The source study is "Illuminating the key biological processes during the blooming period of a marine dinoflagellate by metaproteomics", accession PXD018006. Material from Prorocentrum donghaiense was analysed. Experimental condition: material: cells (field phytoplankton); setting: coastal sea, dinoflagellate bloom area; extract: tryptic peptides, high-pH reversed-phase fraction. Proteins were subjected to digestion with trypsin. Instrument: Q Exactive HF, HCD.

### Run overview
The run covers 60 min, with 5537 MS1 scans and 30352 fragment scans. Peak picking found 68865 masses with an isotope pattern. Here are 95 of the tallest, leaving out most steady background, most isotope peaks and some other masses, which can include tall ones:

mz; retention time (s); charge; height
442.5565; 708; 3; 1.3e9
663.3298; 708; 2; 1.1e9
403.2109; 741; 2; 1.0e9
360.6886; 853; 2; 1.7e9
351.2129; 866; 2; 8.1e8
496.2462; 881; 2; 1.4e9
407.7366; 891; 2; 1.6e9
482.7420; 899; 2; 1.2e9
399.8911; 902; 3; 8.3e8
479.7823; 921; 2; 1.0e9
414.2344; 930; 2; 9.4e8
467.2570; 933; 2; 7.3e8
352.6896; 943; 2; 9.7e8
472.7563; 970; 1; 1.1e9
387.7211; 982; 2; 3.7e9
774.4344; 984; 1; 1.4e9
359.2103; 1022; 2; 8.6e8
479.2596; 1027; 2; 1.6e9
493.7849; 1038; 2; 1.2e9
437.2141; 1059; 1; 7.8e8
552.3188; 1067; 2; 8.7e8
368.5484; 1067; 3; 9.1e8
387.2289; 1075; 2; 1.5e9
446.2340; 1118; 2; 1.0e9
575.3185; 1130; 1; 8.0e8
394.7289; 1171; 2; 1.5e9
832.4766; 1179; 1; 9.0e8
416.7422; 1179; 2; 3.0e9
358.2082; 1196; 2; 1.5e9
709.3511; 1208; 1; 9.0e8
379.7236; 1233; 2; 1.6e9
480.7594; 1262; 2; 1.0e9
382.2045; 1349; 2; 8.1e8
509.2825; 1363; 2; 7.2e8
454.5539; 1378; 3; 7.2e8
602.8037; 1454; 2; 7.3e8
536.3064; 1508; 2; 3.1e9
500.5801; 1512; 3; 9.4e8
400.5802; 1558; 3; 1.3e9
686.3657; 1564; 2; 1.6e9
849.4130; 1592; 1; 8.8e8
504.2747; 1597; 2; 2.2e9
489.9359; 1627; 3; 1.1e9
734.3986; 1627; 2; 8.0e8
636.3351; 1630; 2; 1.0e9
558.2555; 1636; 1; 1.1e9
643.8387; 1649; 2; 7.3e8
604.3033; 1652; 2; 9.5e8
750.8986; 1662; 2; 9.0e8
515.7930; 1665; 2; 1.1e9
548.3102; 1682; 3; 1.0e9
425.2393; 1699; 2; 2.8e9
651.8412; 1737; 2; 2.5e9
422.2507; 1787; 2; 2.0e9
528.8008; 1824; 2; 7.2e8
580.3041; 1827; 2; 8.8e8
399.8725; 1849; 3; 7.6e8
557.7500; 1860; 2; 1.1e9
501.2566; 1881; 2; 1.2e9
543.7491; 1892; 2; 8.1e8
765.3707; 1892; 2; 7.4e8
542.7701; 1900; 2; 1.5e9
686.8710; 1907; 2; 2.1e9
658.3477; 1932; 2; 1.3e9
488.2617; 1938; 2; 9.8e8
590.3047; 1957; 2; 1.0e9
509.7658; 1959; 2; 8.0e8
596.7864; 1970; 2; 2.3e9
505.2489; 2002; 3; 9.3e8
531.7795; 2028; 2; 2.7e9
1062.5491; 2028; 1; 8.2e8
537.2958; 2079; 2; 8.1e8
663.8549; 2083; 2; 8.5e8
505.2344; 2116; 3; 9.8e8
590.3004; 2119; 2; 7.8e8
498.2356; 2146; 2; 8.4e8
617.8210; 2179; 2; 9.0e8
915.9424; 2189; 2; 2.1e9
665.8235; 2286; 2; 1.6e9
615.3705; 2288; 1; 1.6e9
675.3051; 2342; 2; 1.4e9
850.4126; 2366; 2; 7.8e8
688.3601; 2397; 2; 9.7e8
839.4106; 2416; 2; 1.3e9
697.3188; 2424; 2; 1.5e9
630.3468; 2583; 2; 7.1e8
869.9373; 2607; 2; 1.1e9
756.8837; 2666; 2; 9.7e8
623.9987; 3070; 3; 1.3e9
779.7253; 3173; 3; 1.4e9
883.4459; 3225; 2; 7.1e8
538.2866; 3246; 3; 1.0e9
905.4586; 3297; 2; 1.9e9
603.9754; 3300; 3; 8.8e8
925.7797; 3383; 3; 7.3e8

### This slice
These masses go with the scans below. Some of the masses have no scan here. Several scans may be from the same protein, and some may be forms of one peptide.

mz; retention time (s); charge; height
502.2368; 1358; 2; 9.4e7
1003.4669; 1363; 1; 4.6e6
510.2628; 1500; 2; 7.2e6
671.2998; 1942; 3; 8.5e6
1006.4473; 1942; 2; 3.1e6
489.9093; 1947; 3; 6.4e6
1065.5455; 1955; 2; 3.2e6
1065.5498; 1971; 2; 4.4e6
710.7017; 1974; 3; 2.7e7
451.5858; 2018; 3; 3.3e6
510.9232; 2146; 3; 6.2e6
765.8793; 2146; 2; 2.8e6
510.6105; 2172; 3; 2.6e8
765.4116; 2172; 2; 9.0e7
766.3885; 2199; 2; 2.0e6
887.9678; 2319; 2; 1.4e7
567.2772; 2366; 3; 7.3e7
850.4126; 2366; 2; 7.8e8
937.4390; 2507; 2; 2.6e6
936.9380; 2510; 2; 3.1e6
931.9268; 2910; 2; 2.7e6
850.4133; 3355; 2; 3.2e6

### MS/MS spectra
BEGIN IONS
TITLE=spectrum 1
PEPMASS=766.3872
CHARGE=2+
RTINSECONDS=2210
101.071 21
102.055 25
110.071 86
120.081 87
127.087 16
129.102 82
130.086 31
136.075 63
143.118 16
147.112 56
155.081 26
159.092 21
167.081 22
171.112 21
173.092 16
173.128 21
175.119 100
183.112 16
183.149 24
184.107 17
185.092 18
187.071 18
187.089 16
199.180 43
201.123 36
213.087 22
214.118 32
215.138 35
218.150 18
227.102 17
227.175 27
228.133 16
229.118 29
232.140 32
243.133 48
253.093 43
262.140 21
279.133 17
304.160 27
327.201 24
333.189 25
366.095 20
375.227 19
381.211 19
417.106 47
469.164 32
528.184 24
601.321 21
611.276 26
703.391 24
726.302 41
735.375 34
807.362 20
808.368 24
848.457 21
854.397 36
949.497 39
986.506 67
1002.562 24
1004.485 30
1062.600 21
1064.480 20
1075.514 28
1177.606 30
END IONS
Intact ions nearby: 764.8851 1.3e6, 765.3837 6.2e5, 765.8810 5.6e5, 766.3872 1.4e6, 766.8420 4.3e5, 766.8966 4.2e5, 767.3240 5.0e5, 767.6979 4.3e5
Assigned peaks: 175.119 y1, 735.375 y7, 848.457 y8, 949.497 y9, 1062.600 y10, 1177.606 y11, 469.164 b4, 102.055 imm. E, 110.071 imm. H, 120.081 imm. F
Top hit: TDHDLTIGVEFGAR via the M+1 peak (prob. 85%) / other (prob. 15%)

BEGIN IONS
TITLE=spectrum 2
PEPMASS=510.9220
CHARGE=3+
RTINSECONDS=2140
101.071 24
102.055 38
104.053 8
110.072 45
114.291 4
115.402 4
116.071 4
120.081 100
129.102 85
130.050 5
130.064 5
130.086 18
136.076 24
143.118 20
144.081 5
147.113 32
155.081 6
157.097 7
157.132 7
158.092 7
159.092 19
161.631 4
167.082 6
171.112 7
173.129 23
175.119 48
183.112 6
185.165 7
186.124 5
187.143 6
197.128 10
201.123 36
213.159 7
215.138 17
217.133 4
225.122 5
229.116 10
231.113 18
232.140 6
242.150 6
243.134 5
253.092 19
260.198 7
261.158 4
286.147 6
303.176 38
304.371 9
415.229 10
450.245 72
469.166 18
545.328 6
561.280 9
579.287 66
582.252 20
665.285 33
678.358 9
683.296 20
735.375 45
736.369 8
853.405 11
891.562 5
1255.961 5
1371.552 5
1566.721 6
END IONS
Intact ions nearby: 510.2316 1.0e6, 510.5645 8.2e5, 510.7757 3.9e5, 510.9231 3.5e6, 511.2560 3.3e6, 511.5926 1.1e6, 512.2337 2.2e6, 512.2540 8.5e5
Assigned peaks: 175.119 y1, 303.176 y3, 450.245 y4, 579.287 y5, 678.358 y6, 735.375 y7, 469.166 b4, 582.252 b5, 683.296 b6, 853.405 b8, 158.092 y1-NH3, 286.147 y3-NH3, 561.280 y5-H2O, 665.285 b6-H2O, 129.102 int(GV-CO), 143.118 int(IG-CO), 157.097 int(GV), 171.112 int(IG), 187.143 int(LT-CO), 197.128 int(LT-H2O), 201.123 int(DL-CO), 215.138 int(LT), 229.116 int(DL), 253.092 int(DH), 102.055 imm. E, 110.072 imm. H, 120.081 imm. F
Top hit: TDHDLTIGVEFGAR (prob. 99%)

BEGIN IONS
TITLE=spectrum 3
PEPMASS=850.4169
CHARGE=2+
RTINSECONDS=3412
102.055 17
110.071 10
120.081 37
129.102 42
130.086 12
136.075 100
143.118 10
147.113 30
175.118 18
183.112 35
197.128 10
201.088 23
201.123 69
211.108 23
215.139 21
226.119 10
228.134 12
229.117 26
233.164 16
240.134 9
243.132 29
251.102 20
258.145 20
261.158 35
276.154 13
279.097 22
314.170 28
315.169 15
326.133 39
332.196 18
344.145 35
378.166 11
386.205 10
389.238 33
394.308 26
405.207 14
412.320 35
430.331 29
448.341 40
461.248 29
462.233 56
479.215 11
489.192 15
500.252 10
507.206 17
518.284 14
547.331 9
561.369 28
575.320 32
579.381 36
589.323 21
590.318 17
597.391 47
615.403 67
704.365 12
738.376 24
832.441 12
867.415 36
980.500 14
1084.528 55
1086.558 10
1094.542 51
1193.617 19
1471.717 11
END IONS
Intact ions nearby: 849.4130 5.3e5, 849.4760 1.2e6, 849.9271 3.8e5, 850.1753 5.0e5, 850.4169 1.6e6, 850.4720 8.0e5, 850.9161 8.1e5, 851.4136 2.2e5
Assigned peaks: 147.113 y1, 261.158 y2, 405.207 y4, 462.233 y5, 575.320 y6, 738.376 y7, 867.415 y8, 980.500 y9, 1094.542 y10, 1193.617 y11, 1471.717 y13, 229.117 b2, 344.145 b3, 507.206 b4, 129.102 y1-H2O, 130.086 y1-NH3, 211.108 b2-H2O, 326.133 b3-H2O, 489.192 b4-H2O, 102.055 a1, 201.123 a2, 479.215 a4, 215.139 int(IE-CO), 228.134 int(NI), 243.132 int(IE), 251.102 int(DY-CO), 279.097 int(DY), 378.166 int(VDY), 136.075 imm. Y
Top hit: EVDYVNIEYLGGSNK (prob. 99%)

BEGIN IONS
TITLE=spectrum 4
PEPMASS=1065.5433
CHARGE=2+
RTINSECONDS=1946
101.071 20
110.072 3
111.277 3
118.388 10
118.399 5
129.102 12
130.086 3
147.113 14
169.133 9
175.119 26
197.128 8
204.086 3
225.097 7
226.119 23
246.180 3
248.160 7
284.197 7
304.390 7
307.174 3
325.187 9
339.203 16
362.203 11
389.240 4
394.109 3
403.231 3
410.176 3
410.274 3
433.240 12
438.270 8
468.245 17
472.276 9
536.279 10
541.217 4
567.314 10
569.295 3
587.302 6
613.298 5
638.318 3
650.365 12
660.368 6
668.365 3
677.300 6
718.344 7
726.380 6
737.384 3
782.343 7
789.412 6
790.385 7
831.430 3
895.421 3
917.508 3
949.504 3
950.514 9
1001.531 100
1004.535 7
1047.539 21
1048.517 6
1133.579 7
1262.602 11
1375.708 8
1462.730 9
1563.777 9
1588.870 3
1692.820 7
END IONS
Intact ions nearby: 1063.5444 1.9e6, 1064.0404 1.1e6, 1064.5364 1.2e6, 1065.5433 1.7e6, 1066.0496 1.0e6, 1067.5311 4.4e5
Assigned peaks: 147.113 y1, 248.160 y2, 362.203 y3, 433.240 y4, 660.368 y6, 789.412 y7, 917.508 y8, 1004.535 y9, 1133.579 y10, 1375.708 y12, 1462.730 y13, 1563.777 y14, 1692.820 y15, 197.128 b2, 325.187 b3, 438.270 b4, 567.314 b5, 668.365 b6, 129.102 y1-H2O, 130.086 y1-NH3, 307.174 b3-H2O, 737.384 b7-H2O, 169.133 a2, 410.274 a4, 339.203 int(PQL), 468.245 int(PQLE), 569.295 int(PQLET), 101.071 imm. Q
Top hit: VPQLETSIEESKENLANTK (prob. 90%)

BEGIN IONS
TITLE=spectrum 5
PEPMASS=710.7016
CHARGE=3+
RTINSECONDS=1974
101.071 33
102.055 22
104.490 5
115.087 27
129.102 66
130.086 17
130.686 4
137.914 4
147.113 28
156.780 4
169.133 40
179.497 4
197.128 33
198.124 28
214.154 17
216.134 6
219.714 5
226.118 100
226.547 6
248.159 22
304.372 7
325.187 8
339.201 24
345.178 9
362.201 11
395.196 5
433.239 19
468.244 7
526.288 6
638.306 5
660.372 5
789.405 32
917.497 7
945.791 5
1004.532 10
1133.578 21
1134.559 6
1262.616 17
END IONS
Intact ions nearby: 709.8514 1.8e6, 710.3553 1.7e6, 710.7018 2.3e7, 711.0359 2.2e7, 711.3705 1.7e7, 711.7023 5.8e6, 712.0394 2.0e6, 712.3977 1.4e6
The same neutral mass as scan 4, in a different charge state and at about the same time. The peaks in common include scan 4's y2, y3, y4, y6, y7, y8, y9 and y10.
Assigned peaks: 147.113 y1, 248.159 y2, 362.201 y3, 433.239 y4, 660.372 y6, 789.405 y7, 917.497 y8, 1004.532 y9, 1133.578 y10, 1262.616 y11, 197.128 b2, 325.187 b3, 129.102 y1-H2O, 130.086 y1-NH3, 345.178 y3-NH3, 169.133 a2, 198.124 int(PQ-CO), 216.134 int(SK), 226.118 int(PQ), 339.201 int(PQL), 468.244 int(PQLE), 101.071 imm. Q, 102.055 imm. E
Top hit: VPQLETSIEESKENLANTK (prob. 99%)

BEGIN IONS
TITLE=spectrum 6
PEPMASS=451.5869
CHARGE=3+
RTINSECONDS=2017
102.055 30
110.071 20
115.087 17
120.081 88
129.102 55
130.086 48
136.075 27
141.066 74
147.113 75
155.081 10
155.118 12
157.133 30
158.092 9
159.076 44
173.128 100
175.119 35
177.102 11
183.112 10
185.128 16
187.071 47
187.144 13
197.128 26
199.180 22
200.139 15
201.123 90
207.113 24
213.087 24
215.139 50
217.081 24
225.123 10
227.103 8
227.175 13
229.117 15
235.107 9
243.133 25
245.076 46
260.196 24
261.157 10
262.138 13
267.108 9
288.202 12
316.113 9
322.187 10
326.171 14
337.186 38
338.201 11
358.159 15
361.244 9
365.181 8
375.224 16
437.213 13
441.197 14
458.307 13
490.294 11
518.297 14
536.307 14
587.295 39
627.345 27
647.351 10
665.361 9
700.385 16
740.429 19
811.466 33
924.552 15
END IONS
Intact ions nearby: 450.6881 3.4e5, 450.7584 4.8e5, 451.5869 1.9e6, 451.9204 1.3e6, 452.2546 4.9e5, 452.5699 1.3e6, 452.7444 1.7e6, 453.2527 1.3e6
Assigned peaks: 147.113 y1, 260.196 y2, 361.244 y3, 627.345 y5, 740.429 y6, 811.466 y7, 129.102 y1-H2O, 130.086 y1-NH3, 102.055 imm. E, 110.071 imm. H
Top hit: AEELVAIHETIK (prob. 95%)

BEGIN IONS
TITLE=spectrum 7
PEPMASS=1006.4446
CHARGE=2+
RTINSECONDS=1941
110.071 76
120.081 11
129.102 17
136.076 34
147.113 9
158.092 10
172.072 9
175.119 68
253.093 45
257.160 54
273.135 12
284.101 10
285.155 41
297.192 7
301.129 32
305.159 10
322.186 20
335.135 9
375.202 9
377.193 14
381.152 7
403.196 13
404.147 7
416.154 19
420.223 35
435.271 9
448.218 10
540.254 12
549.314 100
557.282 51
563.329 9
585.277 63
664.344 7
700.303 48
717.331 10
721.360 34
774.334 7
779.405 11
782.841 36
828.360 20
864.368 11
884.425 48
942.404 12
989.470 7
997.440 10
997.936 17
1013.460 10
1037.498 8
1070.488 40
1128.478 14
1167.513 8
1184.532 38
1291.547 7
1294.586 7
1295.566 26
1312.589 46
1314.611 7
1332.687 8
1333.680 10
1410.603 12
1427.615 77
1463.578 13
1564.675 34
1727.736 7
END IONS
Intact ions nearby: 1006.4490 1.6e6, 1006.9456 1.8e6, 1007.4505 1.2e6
Assigned peaks: 175.119 y1, 322.186 y2, 435.271 y3, 549.314 y4, 664.344 y5, 721.360 y6, 884.425 y7, 1013.460 y8, 1070.488 y9, 1184.532 y10, 1312.589 y11, 1427.615 y12, 1564.675 y13, 782.841 y13^2+, 1727.736 y14, 864.368 y14^2+, 172.072 b3, 285.155 b4, 448.218 b5, 585.277 b6, 700.303 b7, 828.360 b8, 942.404 b9, 1128.478 b11, 1463.578 b14, 158.092 y1-NH3, 305.159 y2-NH3, 1167.513 y10-NH3, 1294.586 y11-H2O, 1295.566 y11-NH3, 774.334 y13-NH3^2+, 257.160 a4, 420.223 a5, 557.282 a6, 997.440 prec-H2O^2+, 997.936 prec-NH3^2+, 253.093 int(HD), 273.135 int(YH-CO), 301.129 int(YH), 375.202 int(NLF), 381.152 int(HDQ), 416.154 int(YHD), 110.071 imm. H, 120.081 imm. F, 136.076 imm. Y
Top hit: GGGLYHDQNGEYGDNLFR (prob. 99%)

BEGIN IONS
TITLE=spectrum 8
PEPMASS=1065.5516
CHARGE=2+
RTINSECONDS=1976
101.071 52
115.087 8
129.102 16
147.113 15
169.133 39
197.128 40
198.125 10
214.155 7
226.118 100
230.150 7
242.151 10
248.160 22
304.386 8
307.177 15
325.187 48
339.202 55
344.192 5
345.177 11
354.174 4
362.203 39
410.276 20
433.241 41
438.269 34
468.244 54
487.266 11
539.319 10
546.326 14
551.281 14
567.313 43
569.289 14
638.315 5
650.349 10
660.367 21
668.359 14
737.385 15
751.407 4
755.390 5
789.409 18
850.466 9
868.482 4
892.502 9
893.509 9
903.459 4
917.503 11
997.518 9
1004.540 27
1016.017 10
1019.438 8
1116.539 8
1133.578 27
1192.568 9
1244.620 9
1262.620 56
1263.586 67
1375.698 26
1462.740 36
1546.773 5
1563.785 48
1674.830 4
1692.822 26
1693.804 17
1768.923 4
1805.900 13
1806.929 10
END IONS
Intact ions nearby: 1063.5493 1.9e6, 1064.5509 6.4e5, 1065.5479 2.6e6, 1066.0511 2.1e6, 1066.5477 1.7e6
The same neutral mass as scan 5, at another charge and at about the same time. The peaks in common include that scan's y3, y4, y6, y7, y8, y9, y10 and y11.
Assigned peaks: 147.113 y1, 248.160 y2, 362.203 y3, 433.241 y4, 546.326 y5, 660.367 y6, 789.409 y7, 917.503 y8, 1004.540 y9, 1133.578 y10, 1262.620 y11, 1375.698 y12, 1462.740 y13, 1563.785 y14, 1692.822 y15, 1805.900 y16, 903.459 y16^2+, 1016.017 y18^2+, 197.128 b2, 325.187 b3, 438.269 b4, 567.313 b5, 668.359 b6, 755.390 b7, 868.482 b8, 997.518 b9, 129.102 y1-H2O, 230.150 y2-H2O, 344.192 y3-H2O, 345.177 y3-NH3, 1244.620 y11-H2O, 1674.830 y15-H2O, 307.177 b3-H2O, 650.349 b6-H2O, 737.385 b7-H2O, 850.466 b8-H2O, 169.133 a2, 410.276 a4, 539.319 a5, 198.125 int(PQ-CO), 214.155 int(QL-CO), 226.118 int(PQ), 242.151 int(QL), 339.202 int(PQL), 468.244 int(PQLE), 569.289 int(PQLET), 101.071 imm. Q
Top hit: VPQLETSIEESKENLANTK (prob. 99%)

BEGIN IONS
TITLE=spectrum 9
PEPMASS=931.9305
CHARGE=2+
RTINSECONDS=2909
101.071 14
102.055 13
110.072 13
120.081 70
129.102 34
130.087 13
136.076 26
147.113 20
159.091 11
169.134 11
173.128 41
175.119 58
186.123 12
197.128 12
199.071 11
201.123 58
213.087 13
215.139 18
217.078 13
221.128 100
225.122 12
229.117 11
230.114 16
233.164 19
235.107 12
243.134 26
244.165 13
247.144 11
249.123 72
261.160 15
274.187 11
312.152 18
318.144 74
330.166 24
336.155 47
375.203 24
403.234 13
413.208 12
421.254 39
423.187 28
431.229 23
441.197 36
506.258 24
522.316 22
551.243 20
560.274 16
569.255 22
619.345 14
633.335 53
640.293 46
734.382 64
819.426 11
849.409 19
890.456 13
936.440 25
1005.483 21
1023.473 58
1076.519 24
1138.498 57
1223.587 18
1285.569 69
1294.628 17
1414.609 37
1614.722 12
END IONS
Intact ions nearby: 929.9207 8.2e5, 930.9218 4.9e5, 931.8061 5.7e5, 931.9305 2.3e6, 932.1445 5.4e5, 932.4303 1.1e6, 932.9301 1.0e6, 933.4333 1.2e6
Assigned peaks: 175.119 y1, 274.187 y2, 421.254 y3, 633.335 y5, 734.382 y6, 849.409 y7, 936.440 y8, 1023.473 y9, 1138.498 y10, 1285.569 y11, 1414.609 y12, 1614.722 y14, 249.123 b2, 336.155 b3, 318.144 b3-H2O, 431.229 b4-H2O, 560.274 b5-H2O, 221.128 a2, 173.128 int(SL-CO), 201.123 int(SL), 213.087 int(PD), 215.139 int(LE-CO), 225.122 int(LE-H2O), 235.107 int(FS), 243.134 int(LE), 247.144 int(FV), 330.166 int(SLE), 102.055 imm. E, 120.081 imm. F
Top hit: TFSLEFDSSDTPDFVR (prob. 99%)

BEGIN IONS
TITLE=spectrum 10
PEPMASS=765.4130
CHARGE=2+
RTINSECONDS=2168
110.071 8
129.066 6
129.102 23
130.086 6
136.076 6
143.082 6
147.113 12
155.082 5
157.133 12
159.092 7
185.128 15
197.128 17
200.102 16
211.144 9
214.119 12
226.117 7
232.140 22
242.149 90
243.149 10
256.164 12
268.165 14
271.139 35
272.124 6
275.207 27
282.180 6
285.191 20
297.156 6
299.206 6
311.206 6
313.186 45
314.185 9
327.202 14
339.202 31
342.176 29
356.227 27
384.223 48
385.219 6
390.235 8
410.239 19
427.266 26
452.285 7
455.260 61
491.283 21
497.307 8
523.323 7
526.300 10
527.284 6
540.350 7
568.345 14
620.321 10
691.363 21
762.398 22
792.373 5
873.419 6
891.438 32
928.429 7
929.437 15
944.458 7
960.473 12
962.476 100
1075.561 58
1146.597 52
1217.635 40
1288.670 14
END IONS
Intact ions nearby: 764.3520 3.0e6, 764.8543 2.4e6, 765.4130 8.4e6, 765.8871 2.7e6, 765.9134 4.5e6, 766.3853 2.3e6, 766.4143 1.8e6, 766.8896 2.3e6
Assigned peaks: 147.113 y1, 275.207 y2, 390.235 y3, 491.283 y4, 620.321 y5, 691.363 y6, 762.398 y7, 891.438 y8, 962.476 y9, 1075.561 y10, 1146.597 y11, 1217.635 y12, 1288.670 y13, 129.066 b2, 242.149 b3, 313.186 b4, 384.223 b5, 455.260 b6, 568.345 b7, 129.102 y1-H2O, 130.086 y1-NH3, 944.458 y9-H2O, 285.191 a4, 356.227 a5, 427.266 a6, 540.350 a7, 143.082 int(AA), 157.133 int(AL-CO), 185.128 int(AL), 214.119 int(AAA), 256.164 int(ALA), 272.124 int(AEA), 327.202 int(ALAA)
Top hit: GALAAAIAEAAETDKK (prob. 99%)

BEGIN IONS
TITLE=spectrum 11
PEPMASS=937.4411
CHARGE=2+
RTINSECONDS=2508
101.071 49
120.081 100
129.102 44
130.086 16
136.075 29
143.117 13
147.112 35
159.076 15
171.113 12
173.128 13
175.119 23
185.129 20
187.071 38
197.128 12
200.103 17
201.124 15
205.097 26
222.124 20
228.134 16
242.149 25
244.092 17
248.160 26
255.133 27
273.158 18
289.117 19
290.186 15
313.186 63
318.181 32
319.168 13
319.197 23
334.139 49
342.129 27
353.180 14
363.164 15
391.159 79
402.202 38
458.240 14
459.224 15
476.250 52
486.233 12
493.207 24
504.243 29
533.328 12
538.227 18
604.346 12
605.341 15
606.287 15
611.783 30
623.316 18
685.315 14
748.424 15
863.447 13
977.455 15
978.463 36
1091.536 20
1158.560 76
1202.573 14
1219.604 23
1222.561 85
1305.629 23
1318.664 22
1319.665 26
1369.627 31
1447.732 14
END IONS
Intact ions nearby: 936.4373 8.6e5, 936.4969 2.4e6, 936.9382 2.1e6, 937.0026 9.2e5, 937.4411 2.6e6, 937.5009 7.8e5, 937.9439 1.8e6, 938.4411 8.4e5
Assigned peaks: 147.112 y1, 248.160 y2, 319.197 y3, 533.328 y5, 748.424 y7, 863.447 y8, 978.463 y9, 1222.561 y11, 611.783 y11^2+, 1369.627 y12, 685.315 y12^2+, 187.071 b2, 334.139 b3, 391.159 b4, 504.243 b5, 129.102 y1-H2O, 130.086 y1-NH3, 1158.560 y11-CH4SO, 1305.629 y12-CH4SO, 486.233 b5-H2O, 159.076 a2, 363.164 a4, 476.250 a5, 318.181 int(FGI), 120.081 imm. F
Top hit: GEFGIFPM[Oxidation]DDNTTLATK via the M+1 peak (prob. 85%) / GEFGIFP[Oxidation]MDDNTTLATK via the M+1 peak (prob. 10%)
The doubt is over which residue is modified.

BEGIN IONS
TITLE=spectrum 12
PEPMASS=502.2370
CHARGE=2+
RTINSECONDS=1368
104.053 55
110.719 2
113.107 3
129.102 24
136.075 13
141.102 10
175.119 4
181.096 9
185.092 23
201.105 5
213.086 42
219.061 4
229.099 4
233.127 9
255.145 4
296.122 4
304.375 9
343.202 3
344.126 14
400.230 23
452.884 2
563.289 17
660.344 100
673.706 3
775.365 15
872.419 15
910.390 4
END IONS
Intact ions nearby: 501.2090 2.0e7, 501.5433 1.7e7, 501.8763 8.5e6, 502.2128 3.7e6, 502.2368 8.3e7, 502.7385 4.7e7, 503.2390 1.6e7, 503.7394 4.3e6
Assigned peaks: 175.119 y1, 400.230 y4, 563.289 y5, 660.344 y6, 775.365 y7, 872.419 y8, 229.099 b2, 344.126 b3, 255.145 y2-NH3, 201.105 a2, 185.092 int(PD-CO), 213.086 int(PD), 104.053 imm. M, 136.075 imm. Y
Top hit: MPDPYGAPR (prob. 98%)

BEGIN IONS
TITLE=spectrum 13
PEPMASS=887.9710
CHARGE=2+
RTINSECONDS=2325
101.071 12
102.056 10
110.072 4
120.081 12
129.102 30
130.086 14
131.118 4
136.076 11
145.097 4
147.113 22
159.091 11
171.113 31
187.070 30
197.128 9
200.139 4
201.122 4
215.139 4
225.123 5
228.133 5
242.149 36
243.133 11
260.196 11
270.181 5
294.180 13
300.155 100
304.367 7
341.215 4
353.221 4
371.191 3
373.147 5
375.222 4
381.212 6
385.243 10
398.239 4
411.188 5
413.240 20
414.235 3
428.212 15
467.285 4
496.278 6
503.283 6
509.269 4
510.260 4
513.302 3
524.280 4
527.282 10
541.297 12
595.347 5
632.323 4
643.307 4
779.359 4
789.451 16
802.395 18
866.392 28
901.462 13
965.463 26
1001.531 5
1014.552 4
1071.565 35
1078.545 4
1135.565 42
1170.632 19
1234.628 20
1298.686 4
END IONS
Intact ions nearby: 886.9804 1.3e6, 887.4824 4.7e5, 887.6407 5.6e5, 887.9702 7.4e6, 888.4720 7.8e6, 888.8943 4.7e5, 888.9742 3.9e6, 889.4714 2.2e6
Assigned peaks: 147.113 y1, 260.196 y2, 375.222 y3, 503.283 y4, 632.323 y5, 779.359 y6, 1135.565 y10, 1234.628 y11, 171.113 b2, 300.155 b3, 413.240 b4, 541.297 b5, 129.102 y1-H2O, 130.086 y1-NH3, 1071.565 y10-CH4SO, 1170.632 y11-CH4SO, 1298.686 y12-CH4SO, 385.243 a4, 513.302 a5, 270.181 int(IVG), 371.191 int(ELQ), 428.212 int(GELQ), 101.071 imm. Q, 102.056 imm. E
Top hit: IGELQVSIVGM[Oxidation]EQDLK (prob. 90%)

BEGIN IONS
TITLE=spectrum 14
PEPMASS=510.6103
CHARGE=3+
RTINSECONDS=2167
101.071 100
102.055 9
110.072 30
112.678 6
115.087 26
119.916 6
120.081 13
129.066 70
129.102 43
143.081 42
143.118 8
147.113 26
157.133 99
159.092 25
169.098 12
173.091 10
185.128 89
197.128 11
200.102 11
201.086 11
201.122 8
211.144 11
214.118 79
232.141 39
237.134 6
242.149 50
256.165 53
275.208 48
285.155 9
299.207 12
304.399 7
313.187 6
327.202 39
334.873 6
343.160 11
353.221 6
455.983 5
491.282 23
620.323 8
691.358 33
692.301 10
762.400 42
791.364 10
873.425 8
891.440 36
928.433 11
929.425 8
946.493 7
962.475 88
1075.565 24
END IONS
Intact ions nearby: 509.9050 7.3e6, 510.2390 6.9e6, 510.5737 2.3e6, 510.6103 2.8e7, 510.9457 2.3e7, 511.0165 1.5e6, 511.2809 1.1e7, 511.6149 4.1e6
Same neutral mass as scan 10, in a different charge state and at about the same time. Recurring here: scan 10's y2, y4, y5, y6, y7, y8, y9 and y10.
Assigned peaks: 147.113 y1, 275.208 y2, 491.282 y4, 620.323 y5, 691.358 y6, 762.400 y7, 891.440 y8, 962.475 y9, 1075.565 y10, 129.066 b2, 242.149 b3, 313.187 b4, 129.102 y1-H2O, 873.425 y8-H2O, 101.071 a2, 115.087 int(AA-CO), 143.081 int(AA), 157.133 int(AL-CO), 173.091 int(AE-CO), 185.128 int(AL), 201.086 int(AE), 214.118 int(AAA), 256.165 int(ALA), 327.202 int(ALAA), 343.160 int(AEAA), 102.055 imm. E
Top hit: GALAAAIAEAAETDKK (prob. 99%)

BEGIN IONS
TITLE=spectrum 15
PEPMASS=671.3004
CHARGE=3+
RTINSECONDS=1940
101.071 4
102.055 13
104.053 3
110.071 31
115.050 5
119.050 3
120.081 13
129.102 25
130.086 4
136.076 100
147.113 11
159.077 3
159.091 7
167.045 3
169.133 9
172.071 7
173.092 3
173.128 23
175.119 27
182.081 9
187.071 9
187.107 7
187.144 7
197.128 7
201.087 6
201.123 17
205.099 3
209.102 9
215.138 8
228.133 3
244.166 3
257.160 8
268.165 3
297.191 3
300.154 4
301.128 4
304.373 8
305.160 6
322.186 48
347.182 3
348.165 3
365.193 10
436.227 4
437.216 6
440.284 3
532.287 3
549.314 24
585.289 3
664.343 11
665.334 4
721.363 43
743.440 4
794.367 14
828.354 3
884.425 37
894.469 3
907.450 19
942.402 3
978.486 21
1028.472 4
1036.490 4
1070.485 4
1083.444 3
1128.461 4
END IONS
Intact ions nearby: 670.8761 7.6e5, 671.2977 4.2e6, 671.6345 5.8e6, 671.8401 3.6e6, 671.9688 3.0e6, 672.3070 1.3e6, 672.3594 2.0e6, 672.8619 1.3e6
The same neutral mass as scan 7, in a different charge state and at about the same time. Recurring here: scan 7's b11, y1, y2, y4, y5, y6, y7 and y9.
Assigned peaks: 175.119 y1, 322.186 y2, 549.314 y4, 664.343 y5, 721.363 y6, 884.425 y7, 1070.485 y9, 115.050 b2, 172.071 b3, 828.354 b8, 942.402 b9, 1128.461 b11, 305.160 y2-NH3, 532.287 y4-NH3, 159.077 int(GE-CO), 187.071 int(GE), 228.133 int(NL), 301.128 int(YH), 101.071 imm. Q, 102.055 imm. E, 110.071 imm. H, 120.081 imm. F, 136.076 imm. Y
Top hit: GGGLYHDQNGEYGDNLFR (prob. 99%)

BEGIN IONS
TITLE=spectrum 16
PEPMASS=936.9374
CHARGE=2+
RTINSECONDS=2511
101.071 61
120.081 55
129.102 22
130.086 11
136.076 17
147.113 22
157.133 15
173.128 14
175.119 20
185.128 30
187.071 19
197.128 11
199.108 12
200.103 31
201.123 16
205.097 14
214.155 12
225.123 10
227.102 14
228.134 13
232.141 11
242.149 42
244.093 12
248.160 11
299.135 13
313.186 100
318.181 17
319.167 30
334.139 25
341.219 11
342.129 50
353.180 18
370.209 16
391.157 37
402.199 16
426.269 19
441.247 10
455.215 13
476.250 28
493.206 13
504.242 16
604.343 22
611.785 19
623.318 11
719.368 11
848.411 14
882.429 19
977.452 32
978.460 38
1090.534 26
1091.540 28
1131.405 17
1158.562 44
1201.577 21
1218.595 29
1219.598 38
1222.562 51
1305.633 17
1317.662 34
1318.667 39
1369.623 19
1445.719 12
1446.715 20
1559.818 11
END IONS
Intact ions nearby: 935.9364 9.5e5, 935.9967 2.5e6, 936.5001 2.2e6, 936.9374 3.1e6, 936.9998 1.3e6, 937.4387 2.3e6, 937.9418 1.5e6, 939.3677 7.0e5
Assigned peaks: 147.113 y1, 248.160 y2, 978.460 y9, 1222.562 y11, 611.785 y11^2+, 1369.623 y12, 187.071 b2, 334.139 b3, 391.157 b4, 504.242 b5, 129.102 y1-H2O, 130.086 y1-NH3, 1158.562 y11-CH4SO, 1305.633 y12-CH4SO, 476.250 a5, 318.181 int(FGI), 120.081 imm. F
Top hit: GEFGIFPM[Oxidation]DDNTTLATK (prob. 95%)

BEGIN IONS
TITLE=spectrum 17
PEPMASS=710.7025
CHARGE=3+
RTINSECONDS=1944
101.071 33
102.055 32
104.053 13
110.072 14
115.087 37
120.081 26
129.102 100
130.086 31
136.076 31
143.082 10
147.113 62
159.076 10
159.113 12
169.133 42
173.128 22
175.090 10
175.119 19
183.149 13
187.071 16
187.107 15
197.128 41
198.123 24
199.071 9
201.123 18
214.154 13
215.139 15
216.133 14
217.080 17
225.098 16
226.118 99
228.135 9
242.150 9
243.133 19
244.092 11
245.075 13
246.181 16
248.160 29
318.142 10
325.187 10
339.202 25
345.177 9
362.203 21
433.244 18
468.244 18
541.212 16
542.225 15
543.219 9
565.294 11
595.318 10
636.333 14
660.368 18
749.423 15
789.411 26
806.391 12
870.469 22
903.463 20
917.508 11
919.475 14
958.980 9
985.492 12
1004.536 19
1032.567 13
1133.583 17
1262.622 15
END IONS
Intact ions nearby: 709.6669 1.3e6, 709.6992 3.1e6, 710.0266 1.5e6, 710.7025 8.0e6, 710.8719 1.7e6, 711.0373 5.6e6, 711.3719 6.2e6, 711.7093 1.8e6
The same precursor as scan 5. The peaks in common include scan 5's y3, y4, y6, y7, y8, y9, y10 and y11.
Assigned peaks: 147.113 y1, 248.160 y2, 362.203 y3, 433.244 y4, 660.368 y6, 789.411 y7, 917.508 y8, 1004.536 y9, 1133.583 y10, 1262.622 y11, 903.463 y16^2+, 197.128 b2, 325.187 b3, 129.102 y1-H2O, 130.086 y1-NH3, 345.177 y3-NH3, 958.980 y17-NH3^2+, 169.133 a2, 339.202 int(PQL), 468.244 int(PQLE), 101.071 imm. Q, 102.055 imm. E
Top hit: VPQLETSIEESKENLANTK (prob. 99%)

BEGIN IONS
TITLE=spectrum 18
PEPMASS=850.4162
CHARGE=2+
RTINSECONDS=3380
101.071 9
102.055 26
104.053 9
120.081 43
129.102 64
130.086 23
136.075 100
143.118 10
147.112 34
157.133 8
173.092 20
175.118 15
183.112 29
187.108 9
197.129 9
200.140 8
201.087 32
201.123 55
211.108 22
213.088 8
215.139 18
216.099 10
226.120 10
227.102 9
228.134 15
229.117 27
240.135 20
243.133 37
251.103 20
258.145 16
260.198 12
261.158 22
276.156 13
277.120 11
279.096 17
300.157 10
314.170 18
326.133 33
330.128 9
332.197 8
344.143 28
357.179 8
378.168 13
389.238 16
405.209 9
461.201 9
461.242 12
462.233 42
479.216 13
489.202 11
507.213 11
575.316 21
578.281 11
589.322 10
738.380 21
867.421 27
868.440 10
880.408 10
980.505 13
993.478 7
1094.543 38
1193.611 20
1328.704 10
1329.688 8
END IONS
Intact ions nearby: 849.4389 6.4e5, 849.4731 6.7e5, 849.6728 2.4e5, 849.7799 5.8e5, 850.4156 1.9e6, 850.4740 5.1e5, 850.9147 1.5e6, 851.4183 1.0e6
Same precursor as scan 3. Recurring here: that scan's y4, y5, y6, y7, y8, y9, y10 and y11.
Assigned peaks: 147.112 y1, 261.158 y2, 405.209 y4, 462.233 y5, 575.316 y6, 738.380 y7, 867.421 y8, 980.505 y9, 1094.543 y10, 1193.611 y11, 229.117 b2, 344.143 b3, 507.213 b4, 129.102 y1-H2O, 130.086 y1-NH3, 211.108 b2-H2O, 326.133 b3-H2O, 489.202 b4-H2O, 102.055 a1, 201.123 a2, 479.216 a4, 200.140 int(NI-CO), 215.139 int(IE-CO), 228.134 int(NI), 243.133 int(IE), 251.103 int(DY-CO), 279.096 int(DY), 357.179 int(NIE), 378.168 int(VDY), 136.075 imm. Y
Top hit: EVDYVNIEYLGGSNK (prob. 99%)

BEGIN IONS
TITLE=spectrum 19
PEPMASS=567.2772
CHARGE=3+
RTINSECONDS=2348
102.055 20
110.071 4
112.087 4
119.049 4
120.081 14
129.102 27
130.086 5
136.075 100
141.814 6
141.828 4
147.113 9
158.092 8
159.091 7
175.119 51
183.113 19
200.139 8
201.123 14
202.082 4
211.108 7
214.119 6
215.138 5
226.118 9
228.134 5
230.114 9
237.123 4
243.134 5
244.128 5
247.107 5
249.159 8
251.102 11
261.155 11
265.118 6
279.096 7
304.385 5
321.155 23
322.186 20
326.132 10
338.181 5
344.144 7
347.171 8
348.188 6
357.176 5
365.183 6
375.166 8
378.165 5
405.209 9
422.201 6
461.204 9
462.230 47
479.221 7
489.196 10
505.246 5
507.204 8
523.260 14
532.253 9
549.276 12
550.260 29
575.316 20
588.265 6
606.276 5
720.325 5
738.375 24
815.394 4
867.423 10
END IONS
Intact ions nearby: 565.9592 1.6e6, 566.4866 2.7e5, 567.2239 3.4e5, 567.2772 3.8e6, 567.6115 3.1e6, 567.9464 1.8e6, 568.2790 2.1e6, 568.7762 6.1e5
Same neutral mass as scan 18, in a different charge state, but 17 min earlier. Shared peaks include that scan's b4, y1, y2, y4, y5, y6, y7 and y8.
Assigned peaks: 147.113 y1, 261.155 y2, 348.188 y3, 405.209 y4, 462.230 y5, 575.316 y6, 738.375 y7, 867.423 y8, 344.144 b3, 507.204 b4, 606.276 b5, 720.325 b6, 129.102 y1-H2O, 130.086 y1-NH3, 244.128 y2-NH3, 211.108 b2-H2O, 326.132 b3-H2O, 489.196 b4-H2O, 588.265 b5-H2O, 815.394 b7-H2O, 102.055 a1, 201.123 a2, 200.139 int(NI-CO), 202.082 int(SN), 214.119 int(VN), 215.138 int(IE-CO), 228.134 int(NI), 243.134 int(IE), 251.102 int(DY-CO), 279.096 int(DY), 357.176 int(NIE), 378.165 int(VDY), 136.075 imm. Y
Top hit: EVDYVNIEYLGGSNK (prob. 99%)

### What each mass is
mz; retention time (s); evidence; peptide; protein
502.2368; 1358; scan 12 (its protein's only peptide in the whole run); MPDPYGAPR; CSD domain-containing protein (A0ABN9T680) (rests on one peptide)
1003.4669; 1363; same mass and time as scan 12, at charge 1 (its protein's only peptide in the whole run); MPDPYGAPR; CSD domain-containing protein (A0ABN9T680) (rests on one peptide)
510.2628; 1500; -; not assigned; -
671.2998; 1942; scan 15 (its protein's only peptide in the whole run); GGGLYHDQNGEYGDNLFR; starch synthase (A0ABN9QB61) (rests on one peptide)
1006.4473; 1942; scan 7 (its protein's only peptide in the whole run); GGGLYHDQNGEYGDNLFR; starch synthase (A0ABN9QB61) (rests on one peptide)
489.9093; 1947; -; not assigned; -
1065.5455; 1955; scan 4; VPQLETSIEESKENLANTK; Uncharacterized protein (A0ABN9VG44)
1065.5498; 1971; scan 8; VPQLETSIEESKENLANTK; Uncharacterized protein (A0ABN9VG44)
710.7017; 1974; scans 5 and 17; VPQLETSIEESKENLANTK; Uncharacterized protein (A0ABN9VG44)
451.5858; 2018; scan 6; AEELVAIHETIK; Uncharacterized protein (A0ABN9VG44)
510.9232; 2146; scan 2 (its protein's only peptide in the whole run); TDHDLTIGVEFGAR; RNA-editing substrate-binding complex 6 protein domain-containing protein (A0ABN9SWZ8) (rests on one peptide)
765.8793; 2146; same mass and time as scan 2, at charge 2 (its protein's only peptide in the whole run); TDHDLTIGVEFGAR; RNA-editing substrate-binding complex 6 protein domain-containing protein (A0ABN9SWZ8) (rests on one peptide)
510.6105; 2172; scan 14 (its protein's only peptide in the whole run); GALAAAIAEAAETDKK; Major basic nuclear protein (A0ABN9YB51) (rests on one peptide)
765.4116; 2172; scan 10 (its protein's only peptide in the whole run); GALAAAIAEAAETDKK; Major basic nuclear protein (A0ABN9YB51) (rests on one peptide)
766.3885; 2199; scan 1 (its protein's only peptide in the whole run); TDHDLTIGVEFGAR via the M+1 peak; RNA-editing substrate-binding complex 6 protein domain-containing protein (A0ABN9SWZ8) (rests on one peptide)
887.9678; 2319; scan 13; IGELQVSIVGM[Oxidation]EQDLK; Uncharacterized protein (A0ABN9VG44)
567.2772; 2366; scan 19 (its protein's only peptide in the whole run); EVDYVNIEYLGGSNK; Photosystem II 12 kDa extrinsic protein (A0ABN9T7R1) (rests on one peptide)
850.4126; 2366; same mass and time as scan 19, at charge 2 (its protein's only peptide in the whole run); EVDYVNIEYLGGSNK; Photosystem II 12 kDa extrinsic protein (A0ABN9T7R1) (rests on one peptide)
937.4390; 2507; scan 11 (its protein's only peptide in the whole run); GEFGIFPM[Oxidation]DDNTTLATK via the M+1 peak (site uncertain); Triosephosphate isomerase (A0ABN9Q7H6) (rests on one peptide)
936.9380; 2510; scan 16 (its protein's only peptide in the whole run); GEFGIFPM[Oxidation]DDNTTLATK; Triosephosphate isomerase (A0ABN9Q7H6) (rests on one peptide)
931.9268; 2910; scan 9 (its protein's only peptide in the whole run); TFSLEFDSSDTPDFVR; Ketosynthase family 3 (KS3) domain-containing protein (A0ABN9RAI2) (rests on one peptide)
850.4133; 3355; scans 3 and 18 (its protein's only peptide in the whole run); EVDYVNIEYLGGSNK; Photosystem II 12 kDa extrinsic protein (A0ABN9T7R1) (rests on one peptide)

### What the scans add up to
- Scans 4, 5, 6, 8, 13 and 17: 3 peptides of Uncharacterized protein (PCOR1329_LOCUS56986, A0ABN9VG44, Prorocentrum cordatum). These scans cover residues 81-99, 259-274 and 309-320 of its 526 residues.